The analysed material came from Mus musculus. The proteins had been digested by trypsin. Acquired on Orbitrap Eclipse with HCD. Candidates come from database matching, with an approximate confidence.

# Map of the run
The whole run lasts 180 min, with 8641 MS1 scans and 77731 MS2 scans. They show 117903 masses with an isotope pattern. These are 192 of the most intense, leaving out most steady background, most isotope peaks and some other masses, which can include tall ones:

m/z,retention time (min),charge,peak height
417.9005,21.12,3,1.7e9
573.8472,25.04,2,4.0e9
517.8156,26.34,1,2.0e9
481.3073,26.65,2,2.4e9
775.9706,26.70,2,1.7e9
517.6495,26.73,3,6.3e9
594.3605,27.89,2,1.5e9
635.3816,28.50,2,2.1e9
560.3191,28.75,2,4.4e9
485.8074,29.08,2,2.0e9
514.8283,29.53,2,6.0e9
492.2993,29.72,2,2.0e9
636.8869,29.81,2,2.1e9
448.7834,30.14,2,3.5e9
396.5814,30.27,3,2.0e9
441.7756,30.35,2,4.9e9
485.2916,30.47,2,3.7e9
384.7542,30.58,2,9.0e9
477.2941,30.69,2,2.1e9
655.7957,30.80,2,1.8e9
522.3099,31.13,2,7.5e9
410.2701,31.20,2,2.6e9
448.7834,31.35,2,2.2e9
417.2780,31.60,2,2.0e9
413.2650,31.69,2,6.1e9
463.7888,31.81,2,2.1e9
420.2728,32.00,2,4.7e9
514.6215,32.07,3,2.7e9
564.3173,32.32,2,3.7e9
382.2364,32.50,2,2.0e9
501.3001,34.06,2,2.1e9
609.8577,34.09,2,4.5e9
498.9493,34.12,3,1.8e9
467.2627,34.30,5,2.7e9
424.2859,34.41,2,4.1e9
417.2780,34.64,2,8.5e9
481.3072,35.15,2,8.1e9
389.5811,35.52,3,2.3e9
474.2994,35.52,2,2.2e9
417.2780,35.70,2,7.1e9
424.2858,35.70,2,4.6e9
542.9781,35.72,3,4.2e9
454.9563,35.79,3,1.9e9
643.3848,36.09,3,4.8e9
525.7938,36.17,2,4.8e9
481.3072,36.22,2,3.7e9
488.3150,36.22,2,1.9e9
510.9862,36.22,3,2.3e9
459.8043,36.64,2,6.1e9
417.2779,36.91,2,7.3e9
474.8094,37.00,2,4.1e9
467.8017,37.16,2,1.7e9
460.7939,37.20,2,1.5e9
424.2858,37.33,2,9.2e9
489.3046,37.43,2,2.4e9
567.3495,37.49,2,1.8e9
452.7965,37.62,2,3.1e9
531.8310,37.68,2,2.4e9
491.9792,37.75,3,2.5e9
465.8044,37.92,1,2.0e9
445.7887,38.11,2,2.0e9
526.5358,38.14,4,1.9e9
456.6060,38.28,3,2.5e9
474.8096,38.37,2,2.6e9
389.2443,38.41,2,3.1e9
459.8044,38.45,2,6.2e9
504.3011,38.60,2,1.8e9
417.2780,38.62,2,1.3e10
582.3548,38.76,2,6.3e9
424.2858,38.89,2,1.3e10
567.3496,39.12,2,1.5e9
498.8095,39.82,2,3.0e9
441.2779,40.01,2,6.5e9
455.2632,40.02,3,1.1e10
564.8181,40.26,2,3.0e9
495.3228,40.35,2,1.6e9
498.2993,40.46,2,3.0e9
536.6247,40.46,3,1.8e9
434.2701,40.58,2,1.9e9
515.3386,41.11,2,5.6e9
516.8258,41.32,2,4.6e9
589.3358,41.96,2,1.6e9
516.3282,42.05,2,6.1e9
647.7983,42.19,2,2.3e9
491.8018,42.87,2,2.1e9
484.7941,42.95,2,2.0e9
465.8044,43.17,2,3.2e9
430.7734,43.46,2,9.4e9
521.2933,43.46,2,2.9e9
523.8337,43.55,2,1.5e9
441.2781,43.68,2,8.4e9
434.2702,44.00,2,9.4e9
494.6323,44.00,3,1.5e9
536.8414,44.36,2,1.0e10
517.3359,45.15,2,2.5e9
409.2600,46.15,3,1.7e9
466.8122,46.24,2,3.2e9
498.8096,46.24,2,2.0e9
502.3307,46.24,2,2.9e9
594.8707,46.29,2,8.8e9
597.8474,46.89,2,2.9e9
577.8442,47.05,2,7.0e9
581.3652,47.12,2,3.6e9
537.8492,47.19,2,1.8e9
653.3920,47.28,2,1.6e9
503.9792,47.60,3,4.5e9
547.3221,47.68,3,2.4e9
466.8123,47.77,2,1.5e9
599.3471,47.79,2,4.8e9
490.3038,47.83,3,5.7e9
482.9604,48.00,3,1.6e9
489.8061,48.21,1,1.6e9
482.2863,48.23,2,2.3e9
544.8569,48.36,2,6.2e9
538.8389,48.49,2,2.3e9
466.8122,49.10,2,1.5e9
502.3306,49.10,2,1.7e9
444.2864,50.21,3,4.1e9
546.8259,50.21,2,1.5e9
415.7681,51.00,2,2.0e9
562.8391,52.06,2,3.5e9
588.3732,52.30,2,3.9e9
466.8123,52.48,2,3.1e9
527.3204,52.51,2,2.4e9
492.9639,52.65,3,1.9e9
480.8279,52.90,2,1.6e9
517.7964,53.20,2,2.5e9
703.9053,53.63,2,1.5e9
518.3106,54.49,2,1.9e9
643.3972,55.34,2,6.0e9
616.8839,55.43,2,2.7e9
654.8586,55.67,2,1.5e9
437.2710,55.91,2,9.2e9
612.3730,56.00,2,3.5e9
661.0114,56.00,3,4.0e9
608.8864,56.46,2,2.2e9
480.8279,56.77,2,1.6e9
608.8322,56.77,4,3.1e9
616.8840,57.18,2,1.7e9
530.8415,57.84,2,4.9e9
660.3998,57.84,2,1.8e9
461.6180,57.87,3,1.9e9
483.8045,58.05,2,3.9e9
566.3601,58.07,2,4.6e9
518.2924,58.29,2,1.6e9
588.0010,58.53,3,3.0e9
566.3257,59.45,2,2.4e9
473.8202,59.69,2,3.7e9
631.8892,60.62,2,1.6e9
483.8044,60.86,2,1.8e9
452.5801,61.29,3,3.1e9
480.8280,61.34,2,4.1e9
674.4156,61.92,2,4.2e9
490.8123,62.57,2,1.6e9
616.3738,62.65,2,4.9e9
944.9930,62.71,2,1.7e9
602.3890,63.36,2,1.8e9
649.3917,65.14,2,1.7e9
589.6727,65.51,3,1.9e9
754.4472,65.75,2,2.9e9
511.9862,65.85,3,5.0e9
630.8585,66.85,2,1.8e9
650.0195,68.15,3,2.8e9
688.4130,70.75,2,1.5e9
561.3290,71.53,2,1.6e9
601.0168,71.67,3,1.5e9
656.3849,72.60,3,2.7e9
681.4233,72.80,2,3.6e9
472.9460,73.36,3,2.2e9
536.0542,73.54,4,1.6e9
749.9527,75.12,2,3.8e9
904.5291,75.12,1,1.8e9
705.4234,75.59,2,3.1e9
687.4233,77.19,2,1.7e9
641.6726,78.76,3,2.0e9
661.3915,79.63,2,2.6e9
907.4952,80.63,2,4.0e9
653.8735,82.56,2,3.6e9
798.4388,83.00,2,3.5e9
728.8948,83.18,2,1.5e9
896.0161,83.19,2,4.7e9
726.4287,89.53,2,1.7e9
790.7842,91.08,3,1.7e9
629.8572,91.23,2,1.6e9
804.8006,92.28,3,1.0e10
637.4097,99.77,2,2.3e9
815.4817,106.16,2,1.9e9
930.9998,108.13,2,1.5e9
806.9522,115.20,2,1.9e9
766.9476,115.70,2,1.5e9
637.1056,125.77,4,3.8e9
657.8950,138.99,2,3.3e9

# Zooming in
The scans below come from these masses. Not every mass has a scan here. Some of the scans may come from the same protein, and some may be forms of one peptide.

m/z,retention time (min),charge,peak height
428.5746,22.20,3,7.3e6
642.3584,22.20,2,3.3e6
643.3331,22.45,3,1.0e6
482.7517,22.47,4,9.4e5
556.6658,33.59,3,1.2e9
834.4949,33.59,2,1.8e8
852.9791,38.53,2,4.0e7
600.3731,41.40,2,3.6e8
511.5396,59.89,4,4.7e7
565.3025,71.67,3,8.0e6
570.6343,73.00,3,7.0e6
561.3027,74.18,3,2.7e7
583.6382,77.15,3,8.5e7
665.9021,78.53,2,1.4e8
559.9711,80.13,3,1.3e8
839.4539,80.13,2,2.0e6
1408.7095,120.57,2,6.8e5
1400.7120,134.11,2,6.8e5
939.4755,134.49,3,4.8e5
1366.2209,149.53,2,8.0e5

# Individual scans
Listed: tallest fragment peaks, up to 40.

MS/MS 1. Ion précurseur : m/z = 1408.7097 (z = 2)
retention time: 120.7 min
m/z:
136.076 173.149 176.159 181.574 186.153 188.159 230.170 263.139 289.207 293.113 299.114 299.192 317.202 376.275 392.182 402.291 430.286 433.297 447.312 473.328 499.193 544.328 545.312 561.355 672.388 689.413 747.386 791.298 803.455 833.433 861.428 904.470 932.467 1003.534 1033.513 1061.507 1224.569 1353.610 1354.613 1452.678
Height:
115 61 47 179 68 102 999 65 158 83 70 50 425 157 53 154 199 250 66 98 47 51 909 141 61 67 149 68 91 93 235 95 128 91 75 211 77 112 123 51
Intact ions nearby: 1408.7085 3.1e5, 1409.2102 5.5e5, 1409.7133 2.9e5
Call: [TMT6plex]-SLDW[Oxidation]NAEYEVYVVAENQQGK[TMT6plex] (prob. 0.90)
What each peak is:
136.076 → imm. Y
230.170 → cleaved tag
263.139 → internal VY
289.207 → a1
293.113 → internal EY
317.202 → b1
376.275 → y1
392.182 → internal YEV
402.291 → a2
430.286 → b2
433.297 → y2
544.328 → y3-NH3
545.312 → b3
561.355 → y3
672.388 → y4-NH3
689.413 → y4
747.386 → b4
803.455 → y5
833.433 → a5
861.428 → b5
904.470 → a6
932.467 → b6
1003.534 → y7
1033.513 → a7
1061.507 → b7
1224.569 → b8
1353.610 → b9
1354.613 → b9+i
1452.678 → b10

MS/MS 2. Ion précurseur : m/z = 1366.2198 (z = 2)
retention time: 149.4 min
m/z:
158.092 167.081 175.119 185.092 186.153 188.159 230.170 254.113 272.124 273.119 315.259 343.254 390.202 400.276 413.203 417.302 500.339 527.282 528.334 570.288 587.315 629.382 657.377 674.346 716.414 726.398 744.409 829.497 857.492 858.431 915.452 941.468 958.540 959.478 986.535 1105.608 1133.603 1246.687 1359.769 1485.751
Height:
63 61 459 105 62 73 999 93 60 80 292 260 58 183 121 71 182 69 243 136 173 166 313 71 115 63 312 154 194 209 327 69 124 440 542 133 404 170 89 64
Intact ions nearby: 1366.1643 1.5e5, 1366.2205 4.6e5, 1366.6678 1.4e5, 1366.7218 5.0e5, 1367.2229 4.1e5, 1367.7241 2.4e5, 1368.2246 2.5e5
Call: [TMT6plex]-IGQESLEFILVQADTPSSPSIDR (prob. 0.99)
What each peak is:
158.092 → y1-NH3
167.081 → internal PS-H2O
175.119 → y1
185.092 → internal PS
230.170 → cleaved tag
254.113 → internal PSS-H2O
272.124 → internal PSS
273.119 → y2-NH3
315.259 → a1
343.254 → b1
390.202 → internal LEF
400.276 → b2
413.203 → internal PSID
500.339 → a3
528.334 → b3
570.288 → y5-NH3
587.315 → y5
629.382 → a4
657.377 → b4
674.346 → y6
716.414 → a5
726.398 → b5-H2O
744.409 → b5
829.497 → a6
857.492 → b6
858.431 → y8
941.468 → y9-H2O
958.540 → a7
959.478 → y9
986.535 → b7
1105.608 → a8
1133.603 → b8
1246.687 → b9
1359.769 → b10
1485.751 → y14

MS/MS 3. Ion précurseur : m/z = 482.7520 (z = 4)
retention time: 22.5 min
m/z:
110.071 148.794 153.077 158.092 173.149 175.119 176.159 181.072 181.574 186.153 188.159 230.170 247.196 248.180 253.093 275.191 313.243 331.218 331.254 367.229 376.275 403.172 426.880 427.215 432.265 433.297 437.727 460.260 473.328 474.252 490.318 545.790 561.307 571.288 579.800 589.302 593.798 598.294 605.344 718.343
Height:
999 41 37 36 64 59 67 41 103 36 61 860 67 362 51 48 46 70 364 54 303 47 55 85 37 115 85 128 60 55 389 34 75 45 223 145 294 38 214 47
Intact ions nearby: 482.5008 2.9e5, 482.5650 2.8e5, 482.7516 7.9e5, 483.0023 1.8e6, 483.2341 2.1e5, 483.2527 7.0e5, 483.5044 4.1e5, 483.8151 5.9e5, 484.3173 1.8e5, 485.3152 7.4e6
Call: [TMT6plex]-TEEERTPNHDGGK[TMT6plex] (prob. 0.99)
What each peak is:
110.071 → imm. H
230.170 → cleaved tag
253.093 → internal HD
331.218 → b1
376.275 → y1
432.265 → a2
433.297 → y2
437.727 → b5^2
460.260 → b2
490.318 → y3
561.307 → a3
571.288 → b3-H2O
589.302 → b3
593.798 → b8^2
605.344 → y4
718.343 → b4

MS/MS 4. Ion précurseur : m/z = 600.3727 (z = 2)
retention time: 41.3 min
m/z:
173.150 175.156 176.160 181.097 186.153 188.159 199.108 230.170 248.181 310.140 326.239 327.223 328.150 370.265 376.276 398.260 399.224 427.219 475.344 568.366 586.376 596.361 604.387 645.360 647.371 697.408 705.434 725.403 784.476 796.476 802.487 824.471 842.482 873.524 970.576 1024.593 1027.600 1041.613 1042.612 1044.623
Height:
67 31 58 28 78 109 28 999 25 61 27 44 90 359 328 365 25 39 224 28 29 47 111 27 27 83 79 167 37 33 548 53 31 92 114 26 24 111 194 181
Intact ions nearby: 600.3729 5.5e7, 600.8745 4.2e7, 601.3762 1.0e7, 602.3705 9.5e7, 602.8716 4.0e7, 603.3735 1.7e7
Call: [TMT6plex]-PAPTEVK[TMT6plex] (prob. 0.99)
What each peak is:
181.097 → internal PT-H2O
199.108 → internal PT
230.170 → cleaved tag
310.140 → internal PTE-H2O
327.223 → b1
328.150 → internal PTE
370.265 → a2
376.276 → y1
398.260 → b2
427.219 → internal PTEV
475.344 → y2
568.366 → a4
586.376 → y3-H2O
596.361 → b4
604.387 → y3
697.408 → a5
705.434 → y4
725.403 → b5
784.476 → y5-H2O
796.476 → a6
802.487 → y5
824.471 → b6
873.524 → y6

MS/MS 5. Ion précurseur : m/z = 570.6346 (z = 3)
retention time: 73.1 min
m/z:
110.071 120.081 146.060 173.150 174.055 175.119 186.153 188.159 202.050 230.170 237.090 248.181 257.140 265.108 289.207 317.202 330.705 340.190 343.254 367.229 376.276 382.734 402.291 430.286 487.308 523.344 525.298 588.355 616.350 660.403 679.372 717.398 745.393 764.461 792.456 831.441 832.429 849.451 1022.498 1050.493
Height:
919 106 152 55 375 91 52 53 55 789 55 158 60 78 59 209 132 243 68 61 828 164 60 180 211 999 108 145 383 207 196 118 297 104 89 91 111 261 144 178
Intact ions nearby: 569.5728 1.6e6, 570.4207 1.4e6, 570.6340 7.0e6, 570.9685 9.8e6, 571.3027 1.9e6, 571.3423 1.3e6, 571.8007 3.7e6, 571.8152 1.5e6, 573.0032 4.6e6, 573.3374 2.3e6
Call: [TMT6plex]-SLGEESW[Dioxidation]HFK[TMT6plex] (prob. 0.90)
What each peak is:
110.071 → imm. H
120.081 → imm. F
230.170 → cleaved tag
289.207 → a1
317.202 → b1
330.705 → y3^2
376.276 → y1
402.291 → a2
430.286 → b2
487.308 → b3
523.344 → y2
588.355 → a4
616.350 → b4
660.403 → y3
717.398 → a5
745.393 → b5
832.429 → b6
1022.498 → a7
1050.493 → b7

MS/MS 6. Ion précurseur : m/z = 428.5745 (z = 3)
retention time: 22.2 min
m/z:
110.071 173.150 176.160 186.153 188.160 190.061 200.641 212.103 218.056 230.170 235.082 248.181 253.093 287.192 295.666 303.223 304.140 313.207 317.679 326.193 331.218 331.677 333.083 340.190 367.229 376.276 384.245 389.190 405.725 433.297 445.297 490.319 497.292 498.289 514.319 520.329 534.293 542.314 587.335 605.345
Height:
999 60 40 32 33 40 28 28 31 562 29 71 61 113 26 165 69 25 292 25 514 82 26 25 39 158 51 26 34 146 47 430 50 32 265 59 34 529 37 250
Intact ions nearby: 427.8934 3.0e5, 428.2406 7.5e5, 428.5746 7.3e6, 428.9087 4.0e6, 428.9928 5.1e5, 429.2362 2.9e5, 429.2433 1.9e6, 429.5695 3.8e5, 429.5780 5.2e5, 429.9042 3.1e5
Relative to scan 3, this peptide measures about 644.28 Da lighter. The peaks in common include scan 3's b1, y1, y2, y3 and y4.
Call: [TMT6plex]-TPNHDGGK[TMT6plex] (prob. 0.99)
What each peak is:
110.071 → imm. H
212.103 → internal PN
230.170 → cleaved tag
253.093 → internal HD
303.223 → a1
331.218 → b1
331.677 → b4-NH3^2
340.190 → b4^2
376.276 → y1
389.190 → b5-NH3^2
433.297 → y2
490.319 → y3
514.319 → a3
542.314 → b3
587.335 → y4-H2O
605.345 → y4

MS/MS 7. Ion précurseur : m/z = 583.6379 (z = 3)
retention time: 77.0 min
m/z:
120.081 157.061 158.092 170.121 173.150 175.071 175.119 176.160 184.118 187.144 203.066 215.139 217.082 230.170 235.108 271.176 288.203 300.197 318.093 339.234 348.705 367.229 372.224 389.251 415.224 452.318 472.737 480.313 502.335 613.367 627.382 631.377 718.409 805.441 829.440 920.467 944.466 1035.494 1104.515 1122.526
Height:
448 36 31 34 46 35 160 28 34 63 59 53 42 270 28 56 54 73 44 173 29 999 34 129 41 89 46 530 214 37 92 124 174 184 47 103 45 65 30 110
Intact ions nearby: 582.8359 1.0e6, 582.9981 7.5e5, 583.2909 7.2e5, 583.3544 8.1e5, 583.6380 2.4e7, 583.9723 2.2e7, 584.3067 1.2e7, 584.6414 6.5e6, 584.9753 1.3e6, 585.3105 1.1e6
Call: [TMT6plex]-HIFSDDSSELTIR (prob. 0.99)
What each peak is:
120.081 → imm. F
157.061 → internal SS-H2O
158.092 → y1-NH3
175.071 → internal SS
175.119 → y1
184.118 → b1^2
187.144 → internal LT-CO
203.066 → internal SD
215.139 → internal LT
217.082 → internal SE
230.170 → cleaved tag
235.108 → internal FS
271.176 → y2-NH3
288.203 → y2
318.093 → internal SDD
339.234 → a1
348.705 → b4-H2O^2
367.229 → b1
372.224 → y3-NH3
389.251 → y3
415.224 → b5^2
452.318 → a2
472.737 → b6^2
480.313 → b2
502.335 → y4
613.367 → y5-H2O
627.382 → b3
631.377 → y5
718.409 → y6
805.441 → y7
829.440 → b5
920.467 → y8
944.466 → b6
1035.494 → y9
1104.515 → y10-H2O
1122.526 → y10

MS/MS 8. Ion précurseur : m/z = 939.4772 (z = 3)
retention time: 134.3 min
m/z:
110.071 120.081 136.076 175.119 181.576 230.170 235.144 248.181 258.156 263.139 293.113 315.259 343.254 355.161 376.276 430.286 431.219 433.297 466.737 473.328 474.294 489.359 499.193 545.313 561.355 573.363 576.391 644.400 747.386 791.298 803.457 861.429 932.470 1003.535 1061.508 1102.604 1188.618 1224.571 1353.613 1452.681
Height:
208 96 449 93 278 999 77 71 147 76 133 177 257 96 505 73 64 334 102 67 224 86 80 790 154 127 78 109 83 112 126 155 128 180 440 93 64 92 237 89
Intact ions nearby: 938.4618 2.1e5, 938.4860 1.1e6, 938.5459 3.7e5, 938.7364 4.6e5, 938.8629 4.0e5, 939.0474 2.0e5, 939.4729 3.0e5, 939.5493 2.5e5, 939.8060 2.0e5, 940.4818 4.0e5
Same neutral mass as scan 1, at another charge, but 14 min later. Shared peaks include that scan's b8, b9, b10, y1, y2, y3, y5 and y7.
Call: [TMT6plex]-SLDW[Oxidation]NAEYEVYVVAENQQGK[TMT6plex] (prob. 0.90)
What each peak is:
136.076 → imm. Y
230.170 → cleaved tag
235.144 → internal VY-CO
263.139 → internal VY
293.113 → internal EY
376.276 → y1
430.286 → b2
433.297 → y2
545.313 → b3
561.355 → y3
747.386 → b4
803.457 → y5
861.429 → b5
932.470 → b6
1003.535 → y7
1061.508 → b7
1102.604 → y8
1224.571 → b8
1353.613 → b9
1452.681 → b10

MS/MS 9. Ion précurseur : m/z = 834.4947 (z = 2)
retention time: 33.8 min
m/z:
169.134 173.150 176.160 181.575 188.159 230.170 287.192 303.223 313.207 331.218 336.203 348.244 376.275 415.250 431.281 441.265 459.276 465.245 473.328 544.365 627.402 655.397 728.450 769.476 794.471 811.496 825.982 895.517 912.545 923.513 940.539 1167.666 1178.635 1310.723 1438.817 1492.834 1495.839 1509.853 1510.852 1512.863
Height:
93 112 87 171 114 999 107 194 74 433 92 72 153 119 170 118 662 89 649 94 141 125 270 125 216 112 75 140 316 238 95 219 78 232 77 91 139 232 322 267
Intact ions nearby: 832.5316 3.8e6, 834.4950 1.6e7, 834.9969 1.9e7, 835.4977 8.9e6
Call: [TMT6plex]-TQPVREPSAPK[TMT6plex] (prob. 0.99)
What each peak is:
230.170 → cleaved tag
303.223 → a1
331.218 → b1
376.275 → y1
431.281 → a2
441.265 → b2-H2O
459.276 → b2
473.328 → y2
544.365 → y3
627.402 → a4
655.397 → b4
728.450 → y5
794.471 → b5-NH3
811.496 → b5
825.982 → precursor-NH3^2
912.545 → a6
923.513 → b6-NH3
940.539 → b6
1178.635 → b9-NH3

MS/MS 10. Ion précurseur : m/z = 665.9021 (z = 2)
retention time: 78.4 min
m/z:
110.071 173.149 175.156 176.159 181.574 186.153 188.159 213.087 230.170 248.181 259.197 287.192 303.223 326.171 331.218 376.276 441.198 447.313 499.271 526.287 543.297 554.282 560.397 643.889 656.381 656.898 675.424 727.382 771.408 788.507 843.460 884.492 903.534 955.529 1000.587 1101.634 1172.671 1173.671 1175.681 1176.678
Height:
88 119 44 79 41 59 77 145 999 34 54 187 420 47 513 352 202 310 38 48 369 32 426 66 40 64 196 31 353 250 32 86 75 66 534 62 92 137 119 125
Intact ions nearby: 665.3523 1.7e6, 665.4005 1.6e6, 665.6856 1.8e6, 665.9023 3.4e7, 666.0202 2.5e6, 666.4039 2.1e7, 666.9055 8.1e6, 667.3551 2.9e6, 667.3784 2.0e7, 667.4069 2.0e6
Call: [TMT6plex]-TPDIDLAK[TMT6plex] (prob. 0.99)
What each peak is:
213.087 → internal PD
230.170 → cleaved tag
303.223 → a1
326.171 → internal PDI
331.218 → b1
376.276 → y1
441.198 → internal PDID
447.313 → y2
543.297 → b3
554.282 → internal PDIDL
560.397 → y3
656.381 → b4
656.898 → precursor-H2O^2
675.424 → y4
771.408 → b5
788.507 → y5
884.492 → b6
903.534 → y6
955.529 → b7
1000.587 → y7

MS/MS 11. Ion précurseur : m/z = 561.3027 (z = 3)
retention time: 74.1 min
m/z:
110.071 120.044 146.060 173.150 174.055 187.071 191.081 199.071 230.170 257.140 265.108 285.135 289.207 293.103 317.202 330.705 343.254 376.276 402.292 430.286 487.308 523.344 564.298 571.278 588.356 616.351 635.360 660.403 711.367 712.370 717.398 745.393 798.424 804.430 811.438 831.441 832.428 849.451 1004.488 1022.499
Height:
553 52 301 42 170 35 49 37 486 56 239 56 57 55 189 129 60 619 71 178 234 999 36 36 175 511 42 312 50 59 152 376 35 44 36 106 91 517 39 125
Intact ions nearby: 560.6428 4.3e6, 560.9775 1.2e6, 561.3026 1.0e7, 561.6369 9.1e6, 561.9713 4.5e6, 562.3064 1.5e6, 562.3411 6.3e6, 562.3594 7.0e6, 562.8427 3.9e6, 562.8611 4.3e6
Against scan 5, this peptide measures about 28.00 Da lighter. The peaks in common include that scan's b3, b4, b5, b6, y1, y2, y3 and y3^2. Moved by the same mass: that scan's b7 to 1022.499.
Call: [TMT6plex]-SLGEESW[Trp->Kynurenin]HFK[TMT6plex] (prob. 0.90)
What each peak is:
110.071 → imm. H
187.071 → internal GE
230.170 → cleaved tag
257.140 → internal HF-CO
285.135 → internal HF
289.207 → a1
317.202 → b1
330.705 → y3^2
376.276 → y1
402.292 → a2
430.286 → b2
487.308 → b3
523.344 → y2
571.278 → b8-H2O^2
588.356 → a4
616.351 → b4
660.403 → y3
717.398 → a5
745.393 → b5
804.430 → a6
832.428 → b6
1004.488 → b7-H2O
1022.499 → b7

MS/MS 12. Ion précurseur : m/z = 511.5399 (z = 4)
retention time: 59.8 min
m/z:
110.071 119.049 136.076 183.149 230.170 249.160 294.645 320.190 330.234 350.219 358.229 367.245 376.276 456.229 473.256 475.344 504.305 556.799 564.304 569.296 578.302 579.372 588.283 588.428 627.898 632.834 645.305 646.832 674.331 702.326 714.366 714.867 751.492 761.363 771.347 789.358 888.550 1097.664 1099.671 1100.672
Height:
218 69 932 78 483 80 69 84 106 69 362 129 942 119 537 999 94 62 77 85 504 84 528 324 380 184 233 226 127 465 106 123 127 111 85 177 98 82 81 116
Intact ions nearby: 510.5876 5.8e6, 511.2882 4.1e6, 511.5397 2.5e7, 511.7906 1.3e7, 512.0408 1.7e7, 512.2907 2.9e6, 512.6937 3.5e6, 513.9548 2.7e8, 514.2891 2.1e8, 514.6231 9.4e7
Call: [TMT6plex]-QDDGGSPIRHYLVK[TMT6plex] (prob. 0.99)
What each peak is:
110.071 → imm. H
136.076 → imm. Y
230.170 → cleaved tag
330.234 → a1
358.229 → b1
367.245 → internal PIR
376.276 → y1
456.229 → b2-NH3
473.256 → b2
475.344 → y2
504.305 → internal PIRH
569.296 → b9-H2O^2
578.302 → b9^2
579.372 → y7^2
588.283 → b3
588.428 → y3
627.898 → y8^2
645.305 → b4
646.832 → b10^2
674.331 → a5
702.326 → b5
751.492 → y4
761.363 → a6
771.347 → b6-H2O
789.358 → b6
888.550 → y5

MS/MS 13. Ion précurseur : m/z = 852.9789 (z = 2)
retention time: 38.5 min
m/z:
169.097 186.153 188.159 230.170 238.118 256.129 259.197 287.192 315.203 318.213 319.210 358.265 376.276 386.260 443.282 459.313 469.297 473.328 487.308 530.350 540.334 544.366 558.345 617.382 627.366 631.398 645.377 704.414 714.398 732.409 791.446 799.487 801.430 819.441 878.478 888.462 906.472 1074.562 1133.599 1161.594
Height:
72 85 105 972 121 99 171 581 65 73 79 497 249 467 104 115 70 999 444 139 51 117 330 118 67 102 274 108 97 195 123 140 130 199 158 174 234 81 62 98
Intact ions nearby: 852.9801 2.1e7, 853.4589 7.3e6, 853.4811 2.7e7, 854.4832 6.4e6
Call: [TMT6plex]-GVTASSSSPASAPK[TMT6plex] (prob. 0.99)
What each peak is:
169.097 → internal PA
230.170 → cleaved tag
238.118 → internal SPA-H2O
256.129 → internal SPA
259.197 → a1
287.192 → b1
358.265 → a2
376.276 → y1
386.260 → b2
459.313 → a3
469.297 → b3-H2O
473.328 → y2
487.308 → b3
530.350 → a4
540.334 → b4-H2O
544.366 → y3
558.345 → b4
617.382 → a5
627.366 → b5-H2O
631.398 → y4
645.377 → b5
704.414 → a6
714.398 → b6-H2O
732.409 → b6
791.446 → a7
799.487 → y6
801.430 → b7-H2O
819.441 → b7
878.478 → a8
888.462 → b8-H2O
906.472 → b8
1074.562 → b10
1133.599 → a11
1161.594 → b11

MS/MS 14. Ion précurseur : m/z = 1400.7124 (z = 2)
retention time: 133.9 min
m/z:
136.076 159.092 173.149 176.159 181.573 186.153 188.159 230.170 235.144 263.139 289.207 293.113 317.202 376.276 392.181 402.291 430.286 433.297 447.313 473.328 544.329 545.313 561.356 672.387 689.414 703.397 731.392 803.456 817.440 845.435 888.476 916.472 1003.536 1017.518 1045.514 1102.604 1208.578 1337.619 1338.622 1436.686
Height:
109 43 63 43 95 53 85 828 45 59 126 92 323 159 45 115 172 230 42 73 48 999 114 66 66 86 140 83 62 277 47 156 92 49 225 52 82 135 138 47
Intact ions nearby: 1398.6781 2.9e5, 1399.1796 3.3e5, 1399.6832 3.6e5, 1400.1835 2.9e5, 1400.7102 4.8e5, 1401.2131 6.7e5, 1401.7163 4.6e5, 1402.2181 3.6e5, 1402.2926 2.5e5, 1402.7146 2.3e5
Compared with scan 1, this peptide measures about 15.99 Da lighter. Shared peaks include scan 1's b2, b3, y1, y2, y3, y4, y5 and y7. Moved by the same mass: scan 1's b4 to 731.392, b5 to 845.435, b6 to 916.472, b7 to 1045.514, b8 to 1208.578.
Call: [TMT6plex]-SLDWNAEYEVYVVAENQQGK[TMT6plex] (prob. 0.99)
What each peak is:
136.076 → imm. Y
159.092 → imm. W
230.170 → cleaved tag
235.144 → internal VY-CO
263.139 → internal VY
289.207 → a1
293.113 → internal EY
317.202 → b1
376.276 → y1
392.181 → internal YEV
402.291 → a2
430.286 → b2
433.297 → y2
544.329 → y3-NH3
545.313 → b3
561.356 → y3
672.387 → y4-NH3
689.414 → y4
703.397 → a4
731.392 → b4
803.456 → y5
817.440 → a5
845.435 → b5
888.476 → a6
916.472 → b6
1003.536 → y7
1017.518 → a7
1045.514 → b7
1102.604 → y8
1208.578 → b8
1337.619 → b9
1338.622 → b9+i
1436.686 → b10

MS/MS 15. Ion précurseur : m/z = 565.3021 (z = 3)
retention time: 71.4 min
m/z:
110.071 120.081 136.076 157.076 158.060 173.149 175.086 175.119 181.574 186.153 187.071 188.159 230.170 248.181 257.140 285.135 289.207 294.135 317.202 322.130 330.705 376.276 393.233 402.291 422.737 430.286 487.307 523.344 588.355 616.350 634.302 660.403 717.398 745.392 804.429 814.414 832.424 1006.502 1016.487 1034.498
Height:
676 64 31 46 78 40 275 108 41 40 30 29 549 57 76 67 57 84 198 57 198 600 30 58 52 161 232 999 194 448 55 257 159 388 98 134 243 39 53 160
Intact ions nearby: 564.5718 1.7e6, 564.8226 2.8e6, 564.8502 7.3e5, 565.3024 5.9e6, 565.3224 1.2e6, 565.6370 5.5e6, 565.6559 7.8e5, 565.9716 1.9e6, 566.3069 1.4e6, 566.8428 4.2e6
Relative to scan 11, the neutral mass is about 12.00 Da heavier. Shared peaks include scan 11's b3, b4, b5, b6, y1, y2, y3 and y3^2. Moved by the same mass: that scan's b7 to 1034.498.
Call: [TMT6plex]-SLGEESW[Oxidation]HFK[TMT6plex] (prob. 0.90)
What each peak is:
110.071 → imm. H
120.081 → imm. F
187.071 → internal GE
230.170 → cleaved tag
257.140 → internal HF-CO
285.135 → internal HF
289.207 → a1
317.202 → b1
330.705 → y3^2
376.276 → y1
402.291 → a2
430.286 → b2
487.307 → b3
523.344 → y2
588.355 → a4
616.350 → b4
660.403 → y3
717.398 → a5
745.392 → b5
804.429 → a6
814.414 → b6-H2O
832.424 → b6
1006.502 → a7
1016.487 → b7-H2O
1034.498 → b7

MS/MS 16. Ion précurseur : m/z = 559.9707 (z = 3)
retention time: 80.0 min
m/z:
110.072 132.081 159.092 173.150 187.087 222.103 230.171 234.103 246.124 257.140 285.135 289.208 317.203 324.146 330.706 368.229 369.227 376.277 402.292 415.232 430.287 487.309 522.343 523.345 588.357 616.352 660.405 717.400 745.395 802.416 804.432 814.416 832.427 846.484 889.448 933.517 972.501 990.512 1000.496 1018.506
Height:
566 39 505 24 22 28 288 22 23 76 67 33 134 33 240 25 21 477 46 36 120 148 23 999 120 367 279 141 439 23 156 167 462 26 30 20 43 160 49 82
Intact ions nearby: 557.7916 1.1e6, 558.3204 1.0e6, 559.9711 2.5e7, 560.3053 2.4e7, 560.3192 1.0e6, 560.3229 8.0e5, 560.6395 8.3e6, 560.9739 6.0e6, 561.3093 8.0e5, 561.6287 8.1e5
Compared with scan 11, this peptide measures about 4.00 Da lighter. Recurring here: scan 11's b3, b4, b5, b6, y1, y2, y3 and y3^2. Moved by the same mass: scan 11's b7 to 1018.506.
Call: [TMT6plex]-SLGEESWHFK[TMT6plex] (prob. 0.99)
What each peak is:
110.072 → imm. H
159.092 → imm. W
230.171 → cleaved tag
257.140 → internal HF-CO
285.135 → internal HF
289.208 → a1
317.203 → b1
324.146 → internal WH
330.706 → y3^2
376.277 → y1
402.292 → a2
415.232 → y4-NH3^2
430.287 → b2
487.309 → b3
523.345 → y2
588.357 → a4
616.352 → b4
660.405 → y3
717.400 → a5
745.395 → b5
804.432 → a6
814.416 → b6-H2O
832.427 → b6
846.484 → y4
933.517 → y5
990.512 → a7
1000.496 → b7-H2O
1018.506 → b7

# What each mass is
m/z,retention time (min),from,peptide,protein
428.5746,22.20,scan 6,[TMT6plex]-TPNHDGGK[TMT6plex],Ncam1
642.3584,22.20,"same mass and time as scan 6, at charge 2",[TMT6plex]-TPNHDGGK[TMT6plex],Ncam1
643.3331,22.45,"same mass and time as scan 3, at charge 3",[TMT6plex]-TEEERTPNHDGGK[TMT6plex],Ncam1
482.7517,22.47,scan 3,[TMT6plex]-TEEERTPNHDGGK[TMT6plex],Ncam1
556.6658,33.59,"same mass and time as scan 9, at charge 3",[TMT6plex]-TQPVREPSAPK[TMT6plex],Ncam1
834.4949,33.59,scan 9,[TMT6plex]-TQPVREPSAPK[TMT6plex],Ncam1
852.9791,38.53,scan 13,[TMT6plex]-GVTASSSSPASAPK[TMT6plex],Ncam1
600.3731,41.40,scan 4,[TMT6plex]-PAPTEVK[TMT6plex],Ncam1
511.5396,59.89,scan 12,[TMT6plex]-QDDGGSPIRHYLVK[TMT6plex],Ncam1
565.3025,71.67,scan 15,[TMT6plex]-SLGEESW[Oxidation]HFK[TMT6plex],Ncam1
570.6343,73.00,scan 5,[TMT6plex]-SLGEESW[Dioxidation]HFK[TMT6plex],Ncam1
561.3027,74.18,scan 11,[TMT6plex]-SLGEESW[Trp->Kynurenin]HFK[TMT6plex],Ncam1
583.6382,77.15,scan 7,[TMT6plex]-HIFSDDSSELTIR,Ncam1
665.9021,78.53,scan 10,[TMT6plex]-TPDIDLAK[TMT6plex],Ncam1
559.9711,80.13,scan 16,[TMT6plex]-SLGEESWHFK[TMT6plex],Ncam1
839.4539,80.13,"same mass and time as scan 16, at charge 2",[TMT6plex]-SLGEESWHFK[TMT6plex],Ncam1
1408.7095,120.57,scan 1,[TMT6plex]-SLDW[Oxidation]NAEYEVYVVAENQQGK[TMT6plex],Ncam1
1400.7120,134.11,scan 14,[TMT6plex]-SLDWNAEYEVYVVAENQQGK[TMT6plex],Ncam1
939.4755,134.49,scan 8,[TMT6plex]-SLDW[Oxidation]NAEYEVYVVAENQQGK[TMT6plex],Ncam1
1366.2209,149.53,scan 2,[TMT6plex]-IGQESLEFILVQADTPSSPSIDR,Ncam1

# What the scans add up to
- Scans 1, 2, 3, 4, 5, 6, 7, 8, 9, 10, 11, 12, 13, 14, 15 and 16: 11 peptides of Neural cell adhesion molecule 1 (Ncam1, P13595). These scans cover residues 264-276, 486-508, 540-549, 596-606, 625-638, 663-682, 783-795, 880-893, 1030-1037 and 1093-1099 of its 1115 residues.